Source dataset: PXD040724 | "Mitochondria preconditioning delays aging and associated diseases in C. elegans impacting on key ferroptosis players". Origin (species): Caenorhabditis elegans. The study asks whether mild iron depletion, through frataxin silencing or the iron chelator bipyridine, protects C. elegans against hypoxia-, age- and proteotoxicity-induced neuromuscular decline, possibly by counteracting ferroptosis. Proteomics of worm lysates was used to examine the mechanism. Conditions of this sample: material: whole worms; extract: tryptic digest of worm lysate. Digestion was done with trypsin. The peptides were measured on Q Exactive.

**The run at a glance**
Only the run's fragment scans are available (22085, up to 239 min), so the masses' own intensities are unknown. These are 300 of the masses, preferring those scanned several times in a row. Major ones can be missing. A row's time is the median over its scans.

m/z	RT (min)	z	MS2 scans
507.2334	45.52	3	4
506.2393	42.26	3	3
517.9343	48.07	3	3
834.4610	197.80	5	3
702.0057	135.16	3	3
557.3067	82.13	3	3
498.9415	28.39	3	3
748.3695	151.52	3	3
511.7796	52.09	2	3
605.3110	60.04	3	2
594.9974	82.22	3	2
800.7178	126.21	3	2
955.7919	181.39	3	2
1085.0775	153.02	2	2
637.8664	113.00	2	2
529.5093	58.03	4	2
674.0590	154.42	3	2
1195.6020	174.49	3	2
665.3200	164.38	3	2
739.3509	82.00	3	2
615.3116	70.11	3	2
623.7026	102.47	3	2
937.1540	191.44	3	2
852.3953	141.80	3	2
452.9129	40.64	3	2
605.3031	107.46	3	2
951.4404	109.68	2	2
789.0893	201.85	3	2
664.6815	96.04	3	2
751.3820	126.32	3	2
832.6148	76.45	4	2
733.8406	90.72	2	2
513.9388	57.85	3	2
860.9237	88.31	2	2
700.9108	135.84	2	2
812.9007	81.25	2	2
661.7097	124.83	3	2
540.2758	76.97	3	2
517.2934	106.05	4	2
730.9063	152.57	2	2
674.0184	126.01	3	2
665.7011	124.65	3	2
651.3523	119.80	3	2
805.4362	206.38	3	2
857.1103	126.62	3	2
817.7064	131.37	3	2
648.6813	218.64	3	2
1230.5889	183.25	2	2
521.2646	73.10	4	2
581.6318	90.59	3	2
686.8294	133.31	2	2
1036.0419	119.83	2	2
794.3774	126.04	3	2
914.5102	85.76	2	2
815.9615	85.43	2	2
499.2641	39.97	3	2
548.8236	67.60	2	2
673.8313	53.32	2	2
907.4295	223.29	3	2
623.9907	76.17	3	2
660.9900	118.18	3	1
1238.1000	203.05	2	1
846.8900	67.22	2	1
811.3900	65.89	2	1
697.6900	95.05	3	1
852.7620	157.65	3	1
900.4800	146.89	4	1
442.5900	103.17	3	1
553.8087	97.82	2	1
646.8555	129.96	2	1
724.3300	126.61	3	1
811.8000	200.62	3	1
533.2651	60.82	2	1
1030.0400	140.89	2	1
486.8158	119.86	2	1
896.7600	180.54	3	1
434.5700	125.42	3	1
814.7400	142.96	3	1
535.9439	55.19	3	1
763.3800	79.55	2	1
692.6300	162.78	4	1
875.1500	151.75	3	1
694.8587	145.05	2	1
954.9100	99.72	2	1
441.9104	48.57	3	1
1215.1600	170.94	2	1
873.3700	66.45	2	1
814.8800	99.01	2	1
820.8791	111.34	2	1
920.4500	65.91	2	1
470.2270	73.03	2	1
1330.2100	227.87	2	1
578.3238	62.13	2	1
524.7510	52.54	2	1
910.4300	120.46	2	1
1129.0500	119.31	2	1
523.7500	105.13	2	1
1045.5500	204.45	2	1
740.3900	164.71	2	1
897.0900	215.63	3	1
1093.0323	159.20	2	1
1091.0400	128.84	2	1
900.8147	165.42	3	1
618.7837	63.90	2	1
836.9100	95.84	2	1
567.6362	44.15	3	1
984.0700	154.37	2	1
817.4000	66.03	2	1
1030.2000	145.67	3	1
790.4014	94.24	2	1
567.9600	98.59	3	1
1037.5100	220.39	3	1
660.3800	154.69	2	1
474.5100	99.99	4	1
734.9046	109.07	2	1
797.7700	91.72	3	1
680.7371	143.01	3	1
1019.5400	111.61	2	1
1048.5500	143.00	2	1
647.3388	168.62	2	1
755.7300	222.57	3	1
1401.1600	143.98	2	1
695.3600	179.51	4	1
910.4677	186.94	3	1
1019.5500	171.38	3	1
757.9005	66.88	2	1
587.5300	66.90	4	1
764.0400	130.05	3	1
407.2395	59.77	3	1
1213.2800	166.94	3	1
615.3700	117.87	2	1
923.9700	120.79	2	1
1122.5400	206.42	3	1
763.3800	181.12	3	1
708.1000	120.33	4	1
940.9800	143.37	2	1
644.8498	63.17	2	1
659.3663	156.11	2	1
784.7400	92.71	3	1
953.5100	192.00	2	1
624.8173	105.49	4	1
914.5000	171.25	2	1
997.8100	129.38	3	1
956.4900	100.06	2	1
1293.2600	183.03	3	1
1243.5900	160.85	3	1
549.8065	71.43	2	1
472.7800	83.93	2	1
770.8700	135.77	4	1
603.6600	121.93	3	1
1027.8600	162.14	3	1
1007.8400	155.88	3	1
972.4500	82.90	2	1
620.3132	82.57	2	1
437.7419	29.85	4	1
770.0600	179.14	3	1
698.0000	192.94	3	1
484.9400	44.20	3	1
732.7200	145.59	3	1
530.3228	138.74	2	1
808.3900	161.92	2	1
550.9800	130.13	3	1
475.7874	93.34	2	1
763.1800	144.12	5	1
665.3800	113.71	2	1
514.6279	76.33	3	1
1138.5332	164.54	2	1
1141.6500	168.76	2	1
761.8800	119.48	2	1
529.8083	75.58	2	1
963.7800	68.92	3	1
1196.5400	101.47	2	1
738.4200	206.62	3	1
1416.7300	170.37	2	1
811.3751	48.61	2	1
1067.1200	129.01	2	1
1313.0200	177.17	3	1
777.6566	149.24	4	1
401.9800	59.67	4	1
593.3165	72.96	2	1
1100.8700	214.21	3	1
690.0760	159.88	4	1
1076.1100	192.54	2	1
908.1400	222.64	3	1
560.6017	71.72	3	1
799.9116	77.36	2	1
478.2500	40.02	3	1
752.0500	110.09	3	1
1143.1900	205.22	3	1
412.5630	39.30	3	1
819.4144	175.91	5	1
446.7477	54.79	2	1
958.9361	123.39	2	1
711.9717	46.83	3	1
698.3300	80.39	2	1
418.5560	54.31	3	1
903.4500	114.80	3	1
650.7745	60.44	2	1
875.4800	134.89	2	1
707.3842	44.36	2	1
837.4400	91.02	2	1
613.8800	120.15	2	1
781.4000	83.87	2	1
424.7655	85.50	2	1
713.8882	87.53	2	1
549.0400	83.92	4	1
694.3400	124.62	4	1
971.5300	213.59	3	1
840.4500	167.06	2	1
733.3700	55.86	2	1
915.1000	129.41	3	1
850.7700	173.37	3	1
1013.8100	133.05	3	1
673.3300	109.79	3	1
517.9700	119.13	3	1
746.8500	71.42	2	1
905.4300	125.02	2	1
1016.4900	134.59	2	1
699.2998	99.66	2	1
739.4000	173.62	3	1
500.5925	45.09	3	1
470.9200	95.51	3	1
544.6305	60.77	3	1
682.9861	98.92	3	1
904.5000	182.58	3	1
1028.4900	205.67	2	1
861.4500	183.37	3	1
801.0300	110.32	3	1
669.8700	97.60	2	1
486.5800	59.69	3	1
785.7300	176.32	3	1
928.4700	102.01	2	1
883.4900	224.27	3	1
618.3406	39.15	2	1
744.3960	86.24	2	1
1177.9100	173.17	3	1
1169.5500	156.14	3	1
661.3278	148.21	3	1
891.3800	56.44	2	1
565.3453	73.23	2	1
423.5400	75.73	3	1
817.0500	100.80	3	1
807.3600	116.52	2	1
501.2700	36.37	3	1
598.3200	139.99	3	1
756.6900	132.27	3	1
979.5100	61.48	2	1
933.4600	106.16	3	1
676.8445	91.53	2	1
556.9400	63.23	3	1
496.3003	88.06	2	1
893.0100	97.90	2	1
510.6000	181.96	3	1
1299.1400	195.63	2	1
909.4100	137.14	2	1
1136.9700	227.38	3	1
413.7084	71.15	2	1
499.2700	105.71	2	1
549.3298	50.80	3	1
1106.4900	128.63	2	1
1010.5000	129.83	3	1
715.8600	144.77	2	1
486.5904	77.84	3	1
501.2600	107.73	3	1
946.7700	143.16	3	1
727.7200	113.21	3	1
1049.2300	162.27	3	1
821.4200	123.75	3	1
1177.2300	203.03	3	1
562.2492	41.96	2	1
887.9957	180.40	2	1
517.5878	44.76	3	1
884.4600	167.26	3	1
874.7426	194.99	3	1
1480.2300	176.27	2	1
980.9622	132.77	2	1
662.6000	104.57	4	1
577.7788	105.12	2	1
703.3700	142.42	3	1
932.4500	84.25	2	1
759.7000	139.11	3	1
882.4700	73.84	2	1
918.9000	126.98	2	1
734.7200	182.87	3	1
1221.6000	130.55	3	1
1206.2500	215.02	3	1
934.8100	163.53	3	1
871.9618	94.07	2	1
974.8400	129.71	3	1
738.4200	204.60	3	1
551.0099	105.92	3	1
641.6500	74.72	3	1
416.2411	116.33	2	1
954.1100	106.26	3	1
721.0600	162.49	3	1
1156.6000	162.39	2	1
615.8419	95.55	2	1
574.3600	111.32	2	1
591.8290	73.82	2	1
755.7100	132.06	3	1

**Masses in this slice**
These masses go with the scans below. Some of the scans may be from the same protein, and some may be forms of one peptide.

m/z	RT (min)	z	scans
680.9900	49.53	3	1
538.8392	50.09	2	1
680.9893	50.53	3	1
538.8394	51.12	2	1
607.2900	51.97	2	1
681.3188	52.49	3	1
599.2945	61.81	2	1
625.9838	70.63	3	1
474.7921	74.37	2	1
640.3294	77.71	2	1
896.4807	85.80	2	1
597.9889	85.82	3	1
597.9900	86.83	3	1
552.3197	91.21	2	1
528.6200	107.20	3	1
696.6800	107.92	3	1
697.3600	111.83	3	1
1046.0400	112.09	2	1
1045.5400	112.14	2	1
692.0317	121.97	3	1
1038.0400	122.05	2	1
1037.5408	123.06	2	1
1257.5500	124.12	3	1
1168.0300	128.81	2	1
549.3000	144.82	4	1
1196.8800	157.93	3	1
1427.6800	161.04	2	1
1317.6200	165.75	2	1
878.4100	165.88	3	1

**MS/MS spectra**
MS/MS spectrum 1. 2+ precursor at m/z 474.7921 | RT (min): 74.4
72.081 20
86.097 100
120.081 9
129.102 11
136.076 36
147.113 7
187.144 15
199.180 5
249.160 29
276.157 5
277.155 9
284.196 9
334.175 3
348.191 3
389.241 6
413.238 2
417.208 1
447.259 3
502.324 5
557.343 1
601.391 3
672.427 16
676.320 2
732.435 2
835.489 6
Fragment ions: y1 at 147.11, y2 at 276.16, y3 at 389.24, y4 at 502.32, y5 at 601.39, y6 at 672.43, y7 at 835.49, b2 at 277.16, b3 at 348.19, b4 at 447.26, y1-H2O at 129.10, a2 at 249.16, internal AVI at 284.20, internal YAV at 334.18, imm V at 72.08, imm L/I at 86.10, imm Y at 136.08
Call: IYAVIIEK (0.99)
Source protein: DAF-16/FOXO Controlled, germline Tumor affecting (dct-16, Q9XX57)

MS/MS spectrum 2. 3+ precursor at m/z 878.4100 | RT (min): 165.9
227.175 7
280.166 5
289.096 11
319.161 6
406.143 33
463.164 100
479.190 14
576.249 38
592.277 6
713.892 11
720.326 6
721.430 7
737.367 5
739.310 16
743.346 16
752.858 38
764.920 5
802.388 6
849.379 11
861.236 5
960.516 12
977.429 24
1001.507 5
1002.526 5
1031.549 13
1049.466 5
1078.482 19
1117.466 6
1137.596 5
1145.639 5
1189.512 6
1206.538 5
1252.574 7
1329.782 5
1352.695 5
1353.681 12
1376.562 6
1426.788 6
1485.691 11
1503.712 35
Fragment ions: y3 at 319.16, y4 at 479.19, y5 at 592.28, y6 at 720.33, y7 at 849.38, y9 at 977.43, y10 at 1078.48, y11 at 1206.54, y14 at 1503.71, y11-NH3 at 1189.51, y14-H2O at 1485.69, y14-H2O²⁺ at 743.35
Call: C(+57.02)YVGLYSTSVPSLQTGAEQLC(+57.02)DGK (0.90)
Source protein: ET module (gfi-1, Q94246)

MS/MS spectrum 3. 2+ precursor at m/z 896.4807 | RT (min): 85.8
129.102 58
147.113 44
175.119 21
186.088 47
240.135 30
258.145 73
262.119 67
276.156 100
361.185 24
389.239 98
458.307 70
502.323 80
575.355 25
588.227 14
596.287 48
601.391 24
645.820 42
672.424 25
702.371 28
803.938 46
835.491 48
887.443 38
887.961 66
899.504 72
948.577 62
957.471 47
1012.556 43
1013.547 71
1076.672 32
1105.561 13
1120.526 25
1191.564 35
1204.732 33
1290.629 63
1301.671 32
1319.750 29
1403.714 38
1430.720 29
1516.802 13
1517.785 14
Compared with scan 1, this peptide measures about 843.38 Da heavier. The peaks in common include that scan's y1, y2, y3, y4, y5, y6 and y7. Moved by the same mass: scan 1's b2 to 1120.53 (b10 here), b3 to 1191.56 (b11 here), b4 to 1290.63 (b12 here).
Fragment ions: y1 at 147.11, y2 at 276.16, y3 at 389.24, y4 at 502.32, y5 at 601.39, y6 at 672.42, y7 at 835.49, y8 at 948.58, y9 at 1076.67, y10 at 1204.73, y11 at 1319.75, y14²⁺ at 803.94, b2 at 186.09, b6 at 588.23, b9 at 957.47, b10 at 1120.53, b11 at 1191.56, b11²⁺ at 596.29, b12 at 1290.63, b12²⁺ at 645.82, b13 at 1403.71, b14 at 1516.80, y1-H2O at 129.10, y2-H2O at 258.15, precursor-NH3²⁺ at 887.96
Call: GQSEADQKIYAVIIEK (0.99)
Source protein: DAF-16/FOXO Controlled, germline Tumor affecting (dct-16, Q9XX57)

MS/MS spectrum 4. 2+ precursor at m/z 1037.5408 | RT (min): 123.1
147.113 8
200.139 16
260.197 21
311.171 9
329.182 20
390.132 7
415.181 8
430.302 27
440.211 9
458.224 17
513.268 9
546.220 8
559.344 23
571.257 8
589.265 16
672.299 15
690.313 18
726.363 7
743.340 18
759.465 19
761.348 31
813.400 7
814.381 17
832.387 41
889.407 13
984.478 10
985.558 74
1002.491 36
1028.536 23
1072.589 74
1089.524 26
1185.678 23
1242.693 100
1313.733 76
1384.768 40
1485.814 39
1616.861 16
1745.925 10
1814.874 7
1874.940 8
Fragment ions: y1 at 147.11, y2 at 260.20, y4 at 430.30, y5 at 559.34, y7 at 759.47, y9 at 985.56, y10 at 1072.59, y11 at 1185.68, y12 at 1242.69, y13 at 1313.73, y14 at 1384.77, y15 at 1485.81, y16 at 1616.86, y18 at 1874.94, b2 at 200.14, b3 at 329.18, b4 at 458.22, b5 at 589.27, b6 at 690.31, b7 at 761.35, b8 at 832.39, b9 at 889.41, b10 at 1002.49, b11 at 1089.52, b18 at 1814.87, b3-H2O at 311.17, b4-H2O at 440.21, b5-H2O at 571.26, b6-H2O at 672.30, b7-H2O at 743.34, b8-H2O at 814.38, b10-H2O at 984.48, precursor-H2O²⁺ at 1028.54, internal EEM at 390.13
Call: AKEEMTAAGLSPESIEGILK (0.99)
Source protein: DAF-16/FOXO Controlled, germline Tumor affecting (dct-16, Q9XX57)

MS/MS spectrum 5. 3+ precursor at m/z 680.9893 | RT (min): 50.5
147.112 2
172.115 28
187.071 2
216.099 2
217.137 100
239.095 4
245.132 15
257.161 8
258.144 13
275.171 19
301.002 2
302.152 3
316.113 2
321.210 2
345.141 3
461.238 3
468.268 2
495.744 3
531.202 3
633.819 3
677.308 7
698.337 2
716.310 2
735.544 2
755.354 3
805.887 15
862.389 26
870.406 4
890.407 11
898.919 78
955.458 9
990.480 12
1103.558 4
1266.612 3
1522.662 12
Fragment ions: y1 at 147.11, y2 at 275.17, y4 at 461.24, y6 at 677.31, y8 at 862.39, y9 at 990.48, y9²⁺ at 495.74, y10 at 1103.56, y11²⁺ at 633.82, y12²⁺ at 698.34, y13²⁺ at 755.35, y14²⁺ at 805.89, y15²⁺ at 870.41, y16²⁺ at 898.92, y17²⁺ at 955.46, b2 at 245.13, b3 at 302.15, y2-H2O at 257.16, y2-NH3 at 258.14, y16-NH3²⁺ at 890.41, a2 at 217.14, internal GE at 187.07, internal TN at 216.10, internal EAD at 316.11, internal ETN at 345.14
Call: MIGETNEYIKGQSEADQK (0.99)
Source protein: DAF-16/FOXO Controlled, germline Tumor affecting (dct-16, Q9XX57)

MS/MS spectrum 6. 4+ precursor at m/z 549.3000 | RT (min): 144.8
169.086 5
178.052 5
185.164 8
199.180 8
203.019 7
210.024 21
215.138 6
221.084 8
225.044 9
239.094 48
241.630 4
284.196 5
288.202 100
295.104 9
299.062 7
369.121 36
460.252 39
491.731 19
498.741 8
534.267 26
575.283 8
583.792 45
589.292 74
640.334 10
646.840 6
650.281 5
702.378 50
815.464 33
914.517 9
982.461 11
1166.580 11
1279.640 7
Fragment ions: y2 at 288.20, y4 at 460.25, y5 at 589.29, y6 at 702.38, y7 at 815.46, y8 at 914.52, b10 at 982.46, b10²⁺ at 491.73, b12 at 1166.58, b12²⁺ at 583.79, b13²⁺ at 640.33, b12-NH3²⁺ at 575.28, internal ALV at 284.20
Call: VGATESHATQLALVLLEGDIR as its M+1 isotope (0.90)
Source protein: Malate dehydrogenase (CELE_VF13D12L.3, G5EDW8)

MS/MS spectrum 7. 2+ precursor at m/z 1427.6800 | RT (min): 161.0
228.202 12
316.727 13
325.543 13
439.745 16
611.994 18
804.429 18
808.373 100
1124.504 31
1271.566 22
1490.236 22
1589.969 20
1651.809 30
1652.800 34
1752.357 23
Fragment ions: y6 at 808.37, y9 at 1124.50, y10 at 1271.57, y14 at 1651.81, y14+i at 1652.80
Call: C(+57.02)ASIQATLNQDPVAIFGC(+57.02)VPTQFC(+57.02)R as its M+1 isotope (0.50) / C(+57.02)ASIQATLN(+0.98)QDPVAIFGC(+57.02)VPTQFC(+57.02)R (0.05)
The 1 Da shift has two readings: isotope or deamidation.
Source protein: ET module (gfi-1, Q94246), if the peptide is right

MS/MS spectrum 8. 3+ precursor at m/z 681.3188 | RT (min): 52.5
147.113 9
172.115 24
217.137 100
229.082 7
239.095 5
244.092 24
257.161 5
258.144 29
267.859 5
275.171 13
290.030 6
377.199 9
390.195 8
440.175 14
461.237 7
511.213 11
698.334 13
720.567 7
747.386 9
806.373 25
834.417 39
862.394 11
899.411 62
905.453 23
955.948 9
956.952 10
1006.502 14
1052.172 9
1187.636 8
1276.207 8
Compared with scan 5, this peptide measures about 0.99 Da heavier. Shared peaks include that scan's y1, y2, y4, y8 and y12²⁺. Shifted by that mass, divided by the ion's charge: scan 5's y14²⁺ to 806.37, y16²⁺ to 899.41, y17²⁺ to 955.95.
Fragment ions: y1 at 147.11, y2 at 275.17, y3 at 390.20, y4 at 461.24, y8 at 862.39, y12²⁺ at 698.33, y14²⁺ at 806.37, y16²⁺ at 899.41, y17²⁺ at 955.95, y2-H2O at 257.16, y2-NH3 at 258.14, a2 at 217.14, internal DQ at 244.09
Call: MIGETN(+0.98)EYIKGQSEADQK (0.95)
Source protein: DAF-16/FOXO Controlled, germline Tumor affecting (dct-16, Q9XX57)

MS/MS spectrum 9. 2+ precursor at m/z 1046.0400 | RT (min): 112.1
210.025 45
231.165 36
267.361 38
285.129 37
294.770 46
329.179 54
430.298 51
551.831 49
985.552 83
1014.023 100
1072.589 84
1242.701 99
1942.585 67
Fragment ions: y4 at 430.30, y9 at 985.55, y10 at 1072.59, y12 at 1242.70, b3 at 329.18
Call: AKEEM(+15.99)TAAGLSPESIEGILK as its M+1 isotope (0.90)
Source protein: DAF-16/FOXO Controlled, germline Tumor affecting (dct-16, Q9XX57)

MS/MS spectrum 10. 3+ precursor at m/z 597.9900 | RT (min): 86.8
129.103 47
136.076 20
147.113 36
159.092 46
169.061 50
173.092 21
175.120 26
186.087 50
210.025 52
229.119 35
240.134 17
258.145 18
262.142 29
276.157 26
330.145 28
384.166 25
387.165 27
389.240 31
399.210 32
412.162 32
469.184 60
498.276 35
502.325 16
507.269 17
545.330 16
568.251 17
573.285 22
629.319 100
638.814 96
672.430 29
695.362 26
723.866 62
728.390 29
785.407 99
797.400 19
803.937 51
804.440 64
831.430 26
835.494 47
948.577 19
The same neutral mass as scan 3, at another charge. Shared peaks include that scan's y1, y2, y3, y4, y6, y7, y8 and y14²⁺.
Fragment ions: y1 at 147.11, y2 at 276.16, y3 at 389.24, y4 at 502.33, y6 at 672.43, y7 at 835.49, y8 at 948.58, y14²⁺ at 803.94, b2 at 186.09, y1-H2O at 129.10, y2-H2O at 258.15, b2-NH3 at 169.06, imm Y at 136.08, y14²⁺+i at 804.44
Call: GQSEADQKIYAVIIEK (0.99)
Source protein: DAF-16/FOXO Controlled, germline Tumor affecting (dct-16, Q9XX57)

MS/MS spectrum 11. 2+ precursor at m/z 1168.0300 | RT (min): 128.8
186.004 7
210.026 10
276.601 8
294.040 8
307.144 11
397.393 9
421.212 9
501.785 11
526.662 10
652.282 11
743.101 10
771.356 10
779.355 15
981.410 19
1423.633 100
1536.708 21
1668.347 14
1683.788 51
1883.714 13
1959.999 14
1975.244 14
Fragment ions: y2 at 307.14, y7 at 779.36, y9 at 981.41, y14 at 1423.63, y15 at 1536.71, y16 at 1683.79, b6 at 652.28, internal YSGI at 421.21
Call: AC(+57.02)YSGIFIGGSQISDGGWTAC(+57.02)K (0.90)
Source protein: ET module (gfi-1, Q94246)

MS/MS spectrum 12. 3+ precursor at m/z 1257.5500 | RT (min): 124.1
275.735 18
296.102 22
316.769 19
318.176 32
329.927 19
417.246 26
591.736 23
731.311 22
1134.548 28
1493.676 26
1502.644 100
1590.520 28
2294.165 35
Fragment ions: y3 at 318.18, y4 at 417.25, y11 at 1134.55, y27²⁺ at 1502.64, a2 at 296.10
Call: C(+57.02)YSGVSIPQDKYN(+0.98)TGGDQFC(+57.02)DGWC(+57.02)GSLNSVVNGK (0.25) / C(+57.02)YSGVSIPQDKYNTGGDQFC(+57.02)DGWC(+57.02)GSLN(+0.98)SVVNGK (0.15) / C(+57.02)YSGVSIPQ(+0.98)DKYNTGGDQFC(+57.02)DGWC(+57.02)GSLNSVVNGK (0.05) / C(+57.02)YSGVSIPQDKYNTGGDQ(+0.98)FC(+57.02)DGWC(+57.02)GSLNSVVNGK (0.05)
Source protein: ET module (gfi-1, Q94246), if the peptide is right

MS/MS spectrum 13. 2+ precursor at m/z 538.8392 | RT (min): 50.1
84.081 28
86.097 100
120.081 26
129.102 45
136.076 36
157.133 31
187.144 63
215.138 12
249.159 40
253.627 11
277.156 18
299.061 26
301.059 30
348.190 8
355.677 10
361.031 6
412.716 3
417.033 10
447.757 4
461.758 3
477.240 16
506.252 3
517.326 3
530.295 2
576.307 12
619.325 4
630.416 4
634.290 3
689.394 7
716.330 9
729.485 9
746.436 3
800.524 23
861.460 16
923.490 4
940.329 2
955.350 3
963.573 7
Relative to scan 1, the neutral mass is about 128.09 Da heavier. Shared peaks include scan 1's b2 and b3. Moved by the same mass: that scan's y3 to 517.33 (y4 here), y4 to 630.42 (y5 here), y5 to 729.49 (y6 here), y6 to 800.52 (y7 here), y7 to 963.57 (y8 here).
Fragment ions: y4 at 517.33, y5 at 630.42, y6 at 729.49, y7 at 800.52, y8 at 963.57, b2 at 277.16, b3 at 348.19, y1-H2O at 129.10, a2 at 249.16, imm K-NH3 at 84.08, imm L/I at 86.10, imm Y at 136.08
Call: IYAVIIEKK (0.99)
Source protein: DAF-16/FOXO Controlled, germline Tumor affecting (dct-16, Q9XX57)

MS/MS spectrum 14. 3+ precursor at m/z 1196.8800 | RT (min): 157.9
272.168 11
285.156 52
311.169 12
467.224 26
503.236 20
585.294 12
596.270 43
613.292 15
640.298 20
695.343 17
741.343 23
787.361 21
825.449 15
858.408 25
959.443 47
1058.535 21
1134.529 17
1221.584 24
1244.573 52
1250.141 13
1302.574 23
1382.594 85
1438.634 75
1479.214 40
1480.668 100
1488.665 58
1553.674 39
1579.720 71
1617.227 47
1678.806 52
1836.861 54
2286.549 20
Fragment ions: y2 at 272.17, y4 at 503.24, y5 at 640.30, y6 at 787.36, y7 at 858.41, y8 at 959.44, y9 at 1058.54, y10 at 1221.58, y13 at 1480.67, y14 at 1579.72, y15 at 1678.81, y17 at 1836.86, y21²⁺ at 1134.53, y23²⁺ at 1244.57, y26²⁺ at 1438.63, b3 at 285.16, b7 at 613.29, b9 at 825.45, b6-NH3 at 467.22, b7-NH3 at 596.27, b8-NH3 at 695.34, b13-H2O at 1302.57, a7 at 585.29
Call: GNIAGAEVLC(+57.02)DGYC(+57.02)ATVSAVVGSDYVTAFHC(+57.02)APR as its M+1 isotope (0.99)
Source protein: ET module (gfi-1, Q94246)

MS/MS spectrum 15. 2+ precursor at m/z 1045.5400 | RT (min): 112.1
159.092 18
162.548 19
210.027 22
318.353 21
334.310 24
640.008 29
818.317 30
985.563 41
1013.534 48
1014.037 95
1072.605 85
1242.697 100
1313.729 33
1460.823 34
Compared with scan 4, this peptide measures about 16.00 Da heavier. The peaks in common include scan 4's y9, y10, y12 and y13.
Fragment ions: y9 at 985.56, y10 at 1072.61, y12 at 1242.70, y13 at 1313.73, precursor-CH4SO²⁺ at 1013.53, precursor-CH4SO²⁺+i at 1014.04
Call: AKEEM(+15.99)TAAGLSPESIEGILK (0.60)
Source protein: DAF-16/FOXO Controlled, germline Tumor affecting (dct-16, Q9XX57), if the peptide is right

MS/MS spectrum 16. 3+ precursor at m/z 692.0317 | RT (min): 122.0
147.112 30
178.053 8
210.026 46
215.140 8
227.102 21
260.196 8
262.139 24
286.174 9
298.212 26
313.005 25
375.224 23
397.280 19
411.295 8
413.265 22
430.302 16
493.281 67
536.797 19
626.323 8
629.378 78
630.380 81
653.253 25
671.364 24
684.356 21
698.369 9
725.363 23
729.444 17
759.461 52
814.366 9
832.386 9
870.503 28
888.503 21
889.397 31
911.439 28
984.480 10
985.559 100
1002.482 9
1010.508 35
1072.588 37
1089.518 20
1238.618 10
The same neutral mass as scan 4, at another charge. The peaks in common include that scan's b10, b11, y1, y2, y4, y7, y9 and y10.
Fragment ions: y1 at 147.11, y2 at 260.20, y4 at 430.30, y7 at 759.46, y8 at 888.50, y9 at 985.56, y9²⁺ at 493.28, y10 at 1072.59, y10²⁺ at 536.80, b8 at 832.39, b10 at 1002.48, b11 at 1089.52, b10-H2O at 984.48, internal PE at 227.10
Call: AKEEMTAAGLSPESIEGILK (0.90)
Source protein: DAF-16/FOXO Controlled, germline Tumor affecting (dct-16, Q9XX57)

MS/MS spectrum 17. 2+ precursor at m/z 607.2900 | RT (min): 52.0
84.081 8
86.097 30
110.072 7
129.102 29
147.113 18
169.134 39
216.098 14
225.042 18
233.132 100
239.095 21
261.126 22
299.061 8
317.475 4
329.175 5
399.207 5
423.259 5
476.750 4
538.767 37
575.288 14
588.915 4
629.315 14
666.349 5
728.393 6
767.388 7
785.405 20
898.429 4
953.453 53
Fragment ions: y1 at 147.11, y3 at 423.26, y5 at 666.35, y6 at 767.39, y8 at 953.45, b2 at 261.13, y1-H2O at 129.10, a2 at 233.13, precursor-CH4SO²⁺ at 575.29, internal TN at 216.10, imm K-NH3 at 84.08, imm L/I at 86.10
Call: M(+15.99)IGETNEYIK (0.99)
Source protein: DAF-16/FOXO Controlled, germline Tumor affecting (dct-16, Q9XX57)

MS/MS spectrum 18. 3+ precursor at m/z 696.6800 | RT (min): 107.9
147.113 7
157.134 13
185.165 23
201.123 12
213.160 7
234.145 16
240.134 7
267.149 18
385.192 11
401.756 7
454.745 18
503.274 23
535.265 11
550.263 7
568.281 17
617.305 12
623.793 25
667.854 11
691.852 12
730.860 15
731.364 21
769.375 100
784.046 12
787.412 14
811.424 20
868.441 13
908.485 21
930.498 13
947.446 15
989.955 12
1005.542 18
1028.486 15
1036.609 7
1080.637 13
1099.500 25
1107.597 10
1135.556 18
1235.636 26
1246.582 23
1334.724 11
Fragment ions: y4 at 535.27, y6 at 769.38, y6²⁺ at 385.19, y7 at 868.44, y8 at 1028.49, y9 at 1099.50, y9²⁺ at 550.26, y10 at 1246.58, y10²⁺ at 623.79, y12²⁺ at 730.86, a2 at 157.13, y12²⁺+i at 731.36
Call: IANDNVTLFAC(+57.02)VPHSLC(+57.02)R as its M+1 isotope (0.80)
Source protein: ET module (gfi-1, Q94246), if the peptide is right

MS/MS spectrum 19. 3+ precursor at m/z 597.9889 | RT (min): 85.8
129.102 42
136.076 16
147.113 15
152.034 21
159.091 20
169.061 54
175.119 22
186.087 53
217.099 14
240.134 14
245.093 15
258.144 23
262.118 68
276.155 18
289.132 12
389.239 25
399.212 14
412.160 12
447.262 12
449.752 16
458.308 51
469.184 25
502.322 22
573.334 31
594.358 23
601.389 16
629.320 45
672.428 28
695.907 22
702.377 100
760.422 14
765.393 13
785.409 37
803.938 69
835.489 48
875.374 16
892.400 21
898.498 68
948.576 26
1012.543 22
Same neutral mass as scan 3, at another charge and at about the same time. The peaks in common include scan 3's y2, y3, y4, y5, y6, y7, y8 and y14²⁺.
Fragment ions: y1 at 147.11, y2 at 276.16, y3 at 389.24, y4 at 502.32, y5 at 601.39, y6 at 672.43, y7 at 835.49, y8 at 948.58, y12²⁺ at 695.91, y13²⁺ at 760.42, y14²⁺ at 803.94, b2 at 186.09, y1-H2O at 129.10, y2-H2O at 258.14, y10-NH3²⁺ at 594.36, b2-NH3 at 169.06, internal IYAV at 447.26, imm Y at 136.08
Call: GQSEADQKIYAVIIEK (0.99)
Source protein: DAF-16/FOXO Controlled, germline Tumor affecting (dct-16, Q9XX57)
Probable co-eluting peptide: FNVEC(+57.02)KNPVEDGILR, charge 3, m/z 597.30; its peaks: y1 at 175.12, b2 at 262.12, y4 at 458.31, y5 at 573.33, y6 at 702.38, b7 at 892.40, y8 at 898.50, y9 at 1012.54

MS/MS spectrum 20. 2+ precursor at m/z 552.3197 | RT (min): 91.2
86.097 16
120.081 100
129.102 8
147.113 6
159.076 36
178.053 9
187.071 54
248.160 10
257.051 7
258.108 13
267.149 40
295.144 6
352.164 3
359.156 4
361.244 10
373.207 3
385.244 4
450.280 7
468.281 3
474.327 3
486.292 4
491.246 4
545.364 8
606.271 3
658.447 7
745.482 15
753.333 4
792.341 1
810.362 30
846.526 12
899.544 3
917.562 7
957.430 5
Fragment ions: y1 at 147.11, y2 at 248.16, y3 at 361.24, y4 at 474.33, y5 at 545.36, y6 at 658.45, y7 at 745.48, y8 at 846.53, y9 at 917.56, b2 at 187.07, b3 at 258.11, b4 at 359.16, y1-H2O at 129.10, y9-H2O²⁺ at 450.28, y10-NH3²⁺ at 486.29, a2 at 159.08, internal ATSL at 373.21, internal SLAI at 385.24, imm L/I at 86.10
Call: DAATSLAIITK (0.99)
Source protein: DAF-16/FOXO Controlled, germline Tumor affecting (dct-16, Q9XX57)
Probable co-eluting peptide: FFGFDQESK, charge 2, m/z 552.75; its peaks: b2 at 295.14, b3 at 352.16, y4 at 491.25, y5 at 606.27, y7 at 810.36, y8 at 957.43

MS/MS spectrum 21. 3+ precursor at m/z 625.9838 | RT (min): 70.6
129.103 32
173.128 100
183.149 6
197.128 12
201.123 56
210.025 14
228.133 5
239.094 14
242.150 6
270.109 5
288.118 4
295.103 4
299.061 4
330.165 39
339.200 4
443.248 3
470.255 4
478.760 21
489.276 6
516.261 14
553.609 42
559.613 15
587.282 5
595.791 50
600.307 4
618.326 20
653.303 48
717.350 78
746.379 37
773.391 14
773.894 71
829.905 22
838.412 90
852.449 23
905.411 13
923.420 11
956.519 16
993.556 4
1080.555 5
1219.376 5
Fragment ions: y6 at 773.39, y9²⁺ at 595.79, y10²⁺ at 653.30, y11²⁺ at 717.35, y12²⁺ at 773.89, y12³⁺ at 516.26, y13²⁺ at 838.41, b2 at 201.12, b3 at 330.17, b4 at 443.25, y9-NH3²⁺ at 587.28, y13-NH3²⁺ at 829.91, a2 at 173.13
Call: SLEIKDTC(+57.02)RPLWSDR (0.90)
Source protein: ET module (gfi-1, Q94246)

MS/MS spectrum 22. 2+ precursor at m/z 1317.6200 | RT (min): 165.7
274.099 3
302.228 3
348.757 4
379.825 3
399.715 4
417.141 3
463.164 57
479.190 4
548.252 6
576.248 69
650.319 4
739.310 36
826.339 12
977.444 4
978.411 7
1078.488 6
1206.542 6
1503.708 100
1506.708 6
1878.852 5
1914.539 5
Fragment ions: y4 at 479.19, y9 at 977.44, y10 at 1078.49, y11 at 1206.54, y14 at 1503.71
Call: C(+57.02)YVGLYSTSVPSLQTGAEQLC(+57.02)DGK as its M+1 isotope (0.60)
Source protein: ET module (gfi-1, Q94246), if the peptide is right

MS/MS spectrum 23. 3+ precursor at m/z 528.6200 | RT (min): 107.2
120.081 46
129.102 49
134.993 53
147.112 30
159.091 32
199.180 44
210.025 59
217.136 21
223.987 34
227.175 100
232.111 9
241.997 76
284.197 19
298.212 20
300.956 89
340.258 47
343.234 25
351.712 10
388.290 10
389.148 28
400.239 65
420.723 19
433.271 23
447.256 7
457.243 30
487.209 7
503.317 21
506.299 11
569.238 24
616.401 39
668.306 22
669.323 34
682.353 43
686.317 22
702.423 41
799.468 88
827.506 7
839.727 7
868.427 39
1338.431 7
Fragment ions: y1 at 147.11, y3 at 343.23, y4 at 506.30, y6 at 702.42, y6²⁺ at 351.71, y7 at 799.47, y7²⁺ at 400.24, b3 at 389.15, b6 at 686.32, y1-H2O at 129.10, b5-H2O at 569.24, b6-H2O at 668.31, internal PPVY at 457.24
Call: C(+57.02)IDPTVVPPVYPVK (0.99)
Source protein: ET module (gfi-1, Q94246)

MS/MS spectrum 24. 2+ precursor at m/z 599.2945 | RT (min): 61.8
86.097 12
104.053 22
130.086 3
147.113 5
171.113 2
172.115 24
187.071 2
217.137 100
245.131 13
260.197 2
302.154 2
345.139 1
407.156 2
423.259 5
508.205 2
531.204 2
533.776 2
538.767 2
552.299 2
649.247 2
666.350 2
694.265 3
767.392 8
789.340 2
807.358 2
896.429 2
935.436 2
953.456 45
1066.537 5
Relative to scan 17, this peptide measures about 15.99 Da lighter. The peaks in common include scan 17's y1, y3, y5, y6 and y8. Moved by the same mass: scan 17's b2 to 245.13.
Fragment ions: y1 at 147.11, y2 at 260.20, y3 at 423.26, y4 at 552.30, y5 at 666.35, y6 at 767.39, y7 at 896.43, y8 at 953.46, y9 at 1066.54, y9²⁺ at 533.78, b2 at 245.13, b3 at 302.15, y1-NH3 at 130.09, y8-H2O at 935.44, a2 at 217.14, internal IG at 171.11, internal GE at 187.07, internal ETN at 345.14, internal NEY at 407.16, internal TNEY at 508.21, imm L/I at 86.10, imm M at 104.05
Call: MIGETNEYIK (0.99)
Source protein: DAF-16/FOXO Controlled, germline Tumor affecting (dct-16, Q9XX57)

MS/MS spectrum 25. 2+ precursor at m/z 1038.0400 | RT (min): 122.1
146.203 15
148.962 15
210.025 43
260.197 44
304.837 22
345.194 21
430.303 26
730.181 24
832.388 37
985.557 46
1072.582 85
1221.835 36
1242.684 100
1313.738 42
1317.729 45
Fragment ions: y2 at 260.20, y4 at 430.30, y9 at 985.56, y10 at 1072.58, y12 at 1242.68, y13 at 1313.74, b8 at 832.39
Call: AKEEMTAAGLSPESIEGILK as its M+1 isotope (0.90)
Source protein: DAF-16/FOXO Controlled, germline Tumor affecting (dct-16, Q9XX57)

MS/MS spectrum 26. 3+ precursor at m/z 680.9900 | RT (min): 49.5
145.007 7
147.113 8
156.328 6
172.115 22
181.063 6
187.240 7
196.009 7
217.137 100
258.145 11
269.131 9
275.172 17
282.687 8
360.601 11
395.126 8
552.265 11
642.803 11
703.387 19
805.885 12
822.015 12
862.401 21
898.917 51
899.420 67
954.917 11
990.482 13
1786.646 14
The same precursor as scan 5. Recurring here: scan 5's y1, y2, y8, y9, y14²⁺ and y16²⁺.
Fragment ions: y1 at 147.11, y2 at 275.17, y8 at 862.40, y9 at 990.48, y14²⁺ at 805.89, y16²⁺ at 898.92, y2-NH3 at 258.15, a2 at 217.14, y16²⁺+i at 899.42
Call: MIGETNEYIKGQSEADQK (0.90)
Source protein: DAF-16/FOXO Controlled, germline Tumor affecting (dct-16, Q9XX57)

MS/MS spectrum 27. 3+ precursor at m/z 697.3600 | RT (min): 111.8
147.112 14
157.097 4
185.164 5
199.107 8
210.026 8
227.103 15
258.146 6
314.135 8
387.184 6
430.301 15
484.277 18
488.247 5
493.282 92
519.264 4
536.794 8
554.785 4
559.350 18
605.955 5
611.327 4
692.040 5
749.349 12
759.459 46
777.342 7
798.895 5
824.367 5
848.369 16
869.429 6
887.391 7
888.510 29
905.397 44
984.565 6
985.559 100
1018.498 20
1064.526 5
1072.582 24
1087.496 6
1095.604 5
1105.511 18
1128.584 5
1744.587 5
Relative to scan 16, the neutral mass is about 15.98 Da heavier. Recurring here: that scan's y1, y4, y7, y8, y9, y9²⁺, y10 and y10²⁺. Shifted by that mass: that scan's b8 to 848.37, b11 to 1105.51.
Fragment ions: y1 at 147.11, y4 at 430.30, y5 at 559.35, y7 at 759.46, y8 at 888.51, y9 at 985.56, y9²⁺ at 493.28, y10 at 1072.58, y10²⁺ at 536.79, b7 at 777.34, b8 at 848.37, b9 at 905.40, b10 at 1018.50, b11 at 1105.51, y9-H2O²⁺ at 484.28, b9-H2O at 887.39, b11-H2O at 1087.50, a7 at 749.35, internal PE-CO at 199.11, internal PE at 227.10, internal KE at 258.15, internal SPE at 314.14, internal KEE at 387.18
Call: AKEEM(+15.99)TAAGLSPESIEGILK (0.99)
Source protein: DAF-16/FOXO Controlled, germline Tumor affecting (dct-16, Q9XX57)

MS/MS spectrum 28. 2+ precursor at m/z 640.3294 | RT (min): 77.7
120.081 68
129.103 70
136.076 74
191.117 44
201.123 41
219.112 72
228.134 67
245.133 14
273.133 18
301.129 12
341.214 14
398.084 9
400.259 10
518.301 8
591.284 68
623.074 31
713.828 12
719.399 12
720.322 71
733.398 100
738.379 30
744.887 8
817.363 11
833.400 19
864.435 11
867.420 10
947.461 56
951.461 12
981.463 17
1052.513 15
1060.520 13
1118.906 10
Fragment ions: y6 at 733.40, y7 at 864.44, y8 at 951.46, y9 at 1052.51, b2 at 228.13, imm F at 120.08
Call: INTSMPVTNFR (0.90)
Source protein: ET module (gfi-1, Q94246)

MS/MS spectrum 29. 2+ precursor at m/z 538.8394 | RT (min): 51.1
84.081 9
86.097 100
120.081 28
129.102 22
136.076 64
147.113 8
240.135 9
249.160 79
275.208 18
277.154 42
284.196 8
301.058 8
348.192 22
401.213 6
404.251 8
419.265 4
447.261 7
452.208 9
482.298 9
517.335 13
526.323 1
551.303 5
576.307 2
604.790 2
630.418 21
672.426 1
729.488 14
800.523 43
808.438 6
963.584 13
Same precursor as scan 13. Shared peaks include that scan's b2, b3, y4, y5, y6, y7 and y8.
Fragment ions: y1 at 147.11, y2 at 275.21, y3 at 404.25, y4 at 517.34, y5 at 630.42, y6 at 729.49, y7 at 800.52, y8 at 963.58, y8²⁺ at 482.30, b2 at 277.15, b3 at 348.19, b4 at 447.26, y1-H2O at 129.10, a2 at 249.16, a4 at 419.27, internal AVI at 284.20, imm K-NH3 at 84.08, imm L/I at 86.10, imm Y at 136.08
Call: IYAVIIEKK (0.99)
Source protein: DAF-16/FOXO Controlled, germline Tumor affecting (dct-16, Q9XX57)

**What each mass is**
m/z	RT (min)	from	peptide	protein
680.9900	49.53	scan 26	MIGETNEYIKGQSEADQK	dct-16
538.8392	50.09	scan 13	IYAVIIEKK	dct-16
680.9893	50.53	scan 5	MIGETNEYIKGQSEADQK	dct-16
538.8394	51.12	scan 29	IYAVIIEKK	dct-16
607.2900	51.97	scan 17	M(+15.99)IGETNEYIK	dct-16
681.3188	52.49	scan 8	MIGETN(+0.98)EYIKGQSEADQK	dct-16
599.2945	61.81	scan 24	MIGETNEYIK	dct-16
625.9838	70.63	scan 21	SLEIKDTC(+57.02)RPLWSDR	gfi-1
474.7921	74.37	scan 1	IYAVIIEK	dct-16
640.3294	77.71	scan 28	INTSMPVTNFR	gfi-1
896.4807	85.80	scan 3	GQSEADQKIYAVIIEK	dct-16
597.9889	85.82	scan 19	GQSEADQKIYAVIIEK	dct-16
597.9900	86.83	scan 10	GQSEADQKIYAVIIEK	dct-16
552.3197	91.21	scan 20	DAATSLAIITK	dct-16
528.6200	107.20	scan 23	C(+57.02)IDPTVVPPVYPVK	gfi-1
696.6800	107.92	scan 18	IANDNVTLFAC(+57.02)VPHSLC(+57.02)R as its M+1 isotope (uncertain)	gfi-1, if the peptide is right
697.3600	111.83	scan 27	AKEEM(+15.99)TAAGLSPESIEGILK	dct-16
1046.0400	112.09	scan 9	AKEEM(+15.99)TAAGLSPESIEGILK as its M+1 isotope	dct-16
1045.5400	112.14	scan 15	AKEEM(+15.99)TAAGLSPESIEGILK (uncertain)	dct-16, if the peptide is right
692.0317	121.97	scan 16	AKEEMTAAGLSPESIEGILK	dct-16
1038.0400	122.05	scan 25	AKEEMTAAGLSPESIEGILK as its M+1 isotope	dct-16
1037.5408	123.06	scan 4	AKEEMTAAGLSPESIEGILK	dct-16
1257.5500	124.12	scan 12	C(+57.02)YSGVSIPQDKYN(+0.98)TGGDQFC(+57.02)DGWC(+57.02)GSLNSVVNGK (only a guess)	gfi-1, if the peptide is right
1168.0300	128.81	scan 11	AC(+57.02)YSGIFIGGSQISDGGWTAC(+57.02)K	gfi-1
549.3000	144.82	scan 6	VGATESHATQLALVLLEGDIR as its M+1 isotope	Malate dehydrogenase (G5EDW8)
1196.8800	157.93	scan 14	GNIAGAEVLC(+57.02)DGYC(+57.02)ATVSAVVGSDYVTAFHC(+57.02)APR as its M+1 isotope	gfi-1
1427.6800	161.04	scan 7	C(+57.02)ASIQATLNQDPVAIFGC(+57.02)VPTQFC(+57.02)R as its M+1 isotope (uncertain)	gfi-1, if the peptide is right
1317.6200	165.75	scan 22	C(+57.02)YVGLYSTSVPSLQTGAEQLC(+57.02)DGK as its M+1 isotope (uncertain)	gfi-1, if the peptide is right
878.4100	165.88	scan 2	C(+57.02)YVGLYSTSVPSLQTGAEQLC(+57.02)DGK	gfi-1

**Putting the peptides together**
- Scans 1, 3, 4, 5, 8, 9, 10, 13, 16, 17, 19, 20, 24, 25, 26, 27 and 29: 7 peptides of DAF-16/FOXO Controlled, germline Tumor affecting (dct-16, Q9XX57). These scans cover residues 8-27 and 42-79 of its 90 residues. Scan 15 may belong here too.
- Scans 2, 11, 14, 21, 23 and 28: 6 peptides of ET module (gfi-1, Q94246). These scans cover residues 312-325, 723-756, 810-831, 1103-1126, 1577-1587 and 1733-1747 of its 2153 residues. Scans 7, 12, 18 and 22 may belong here too.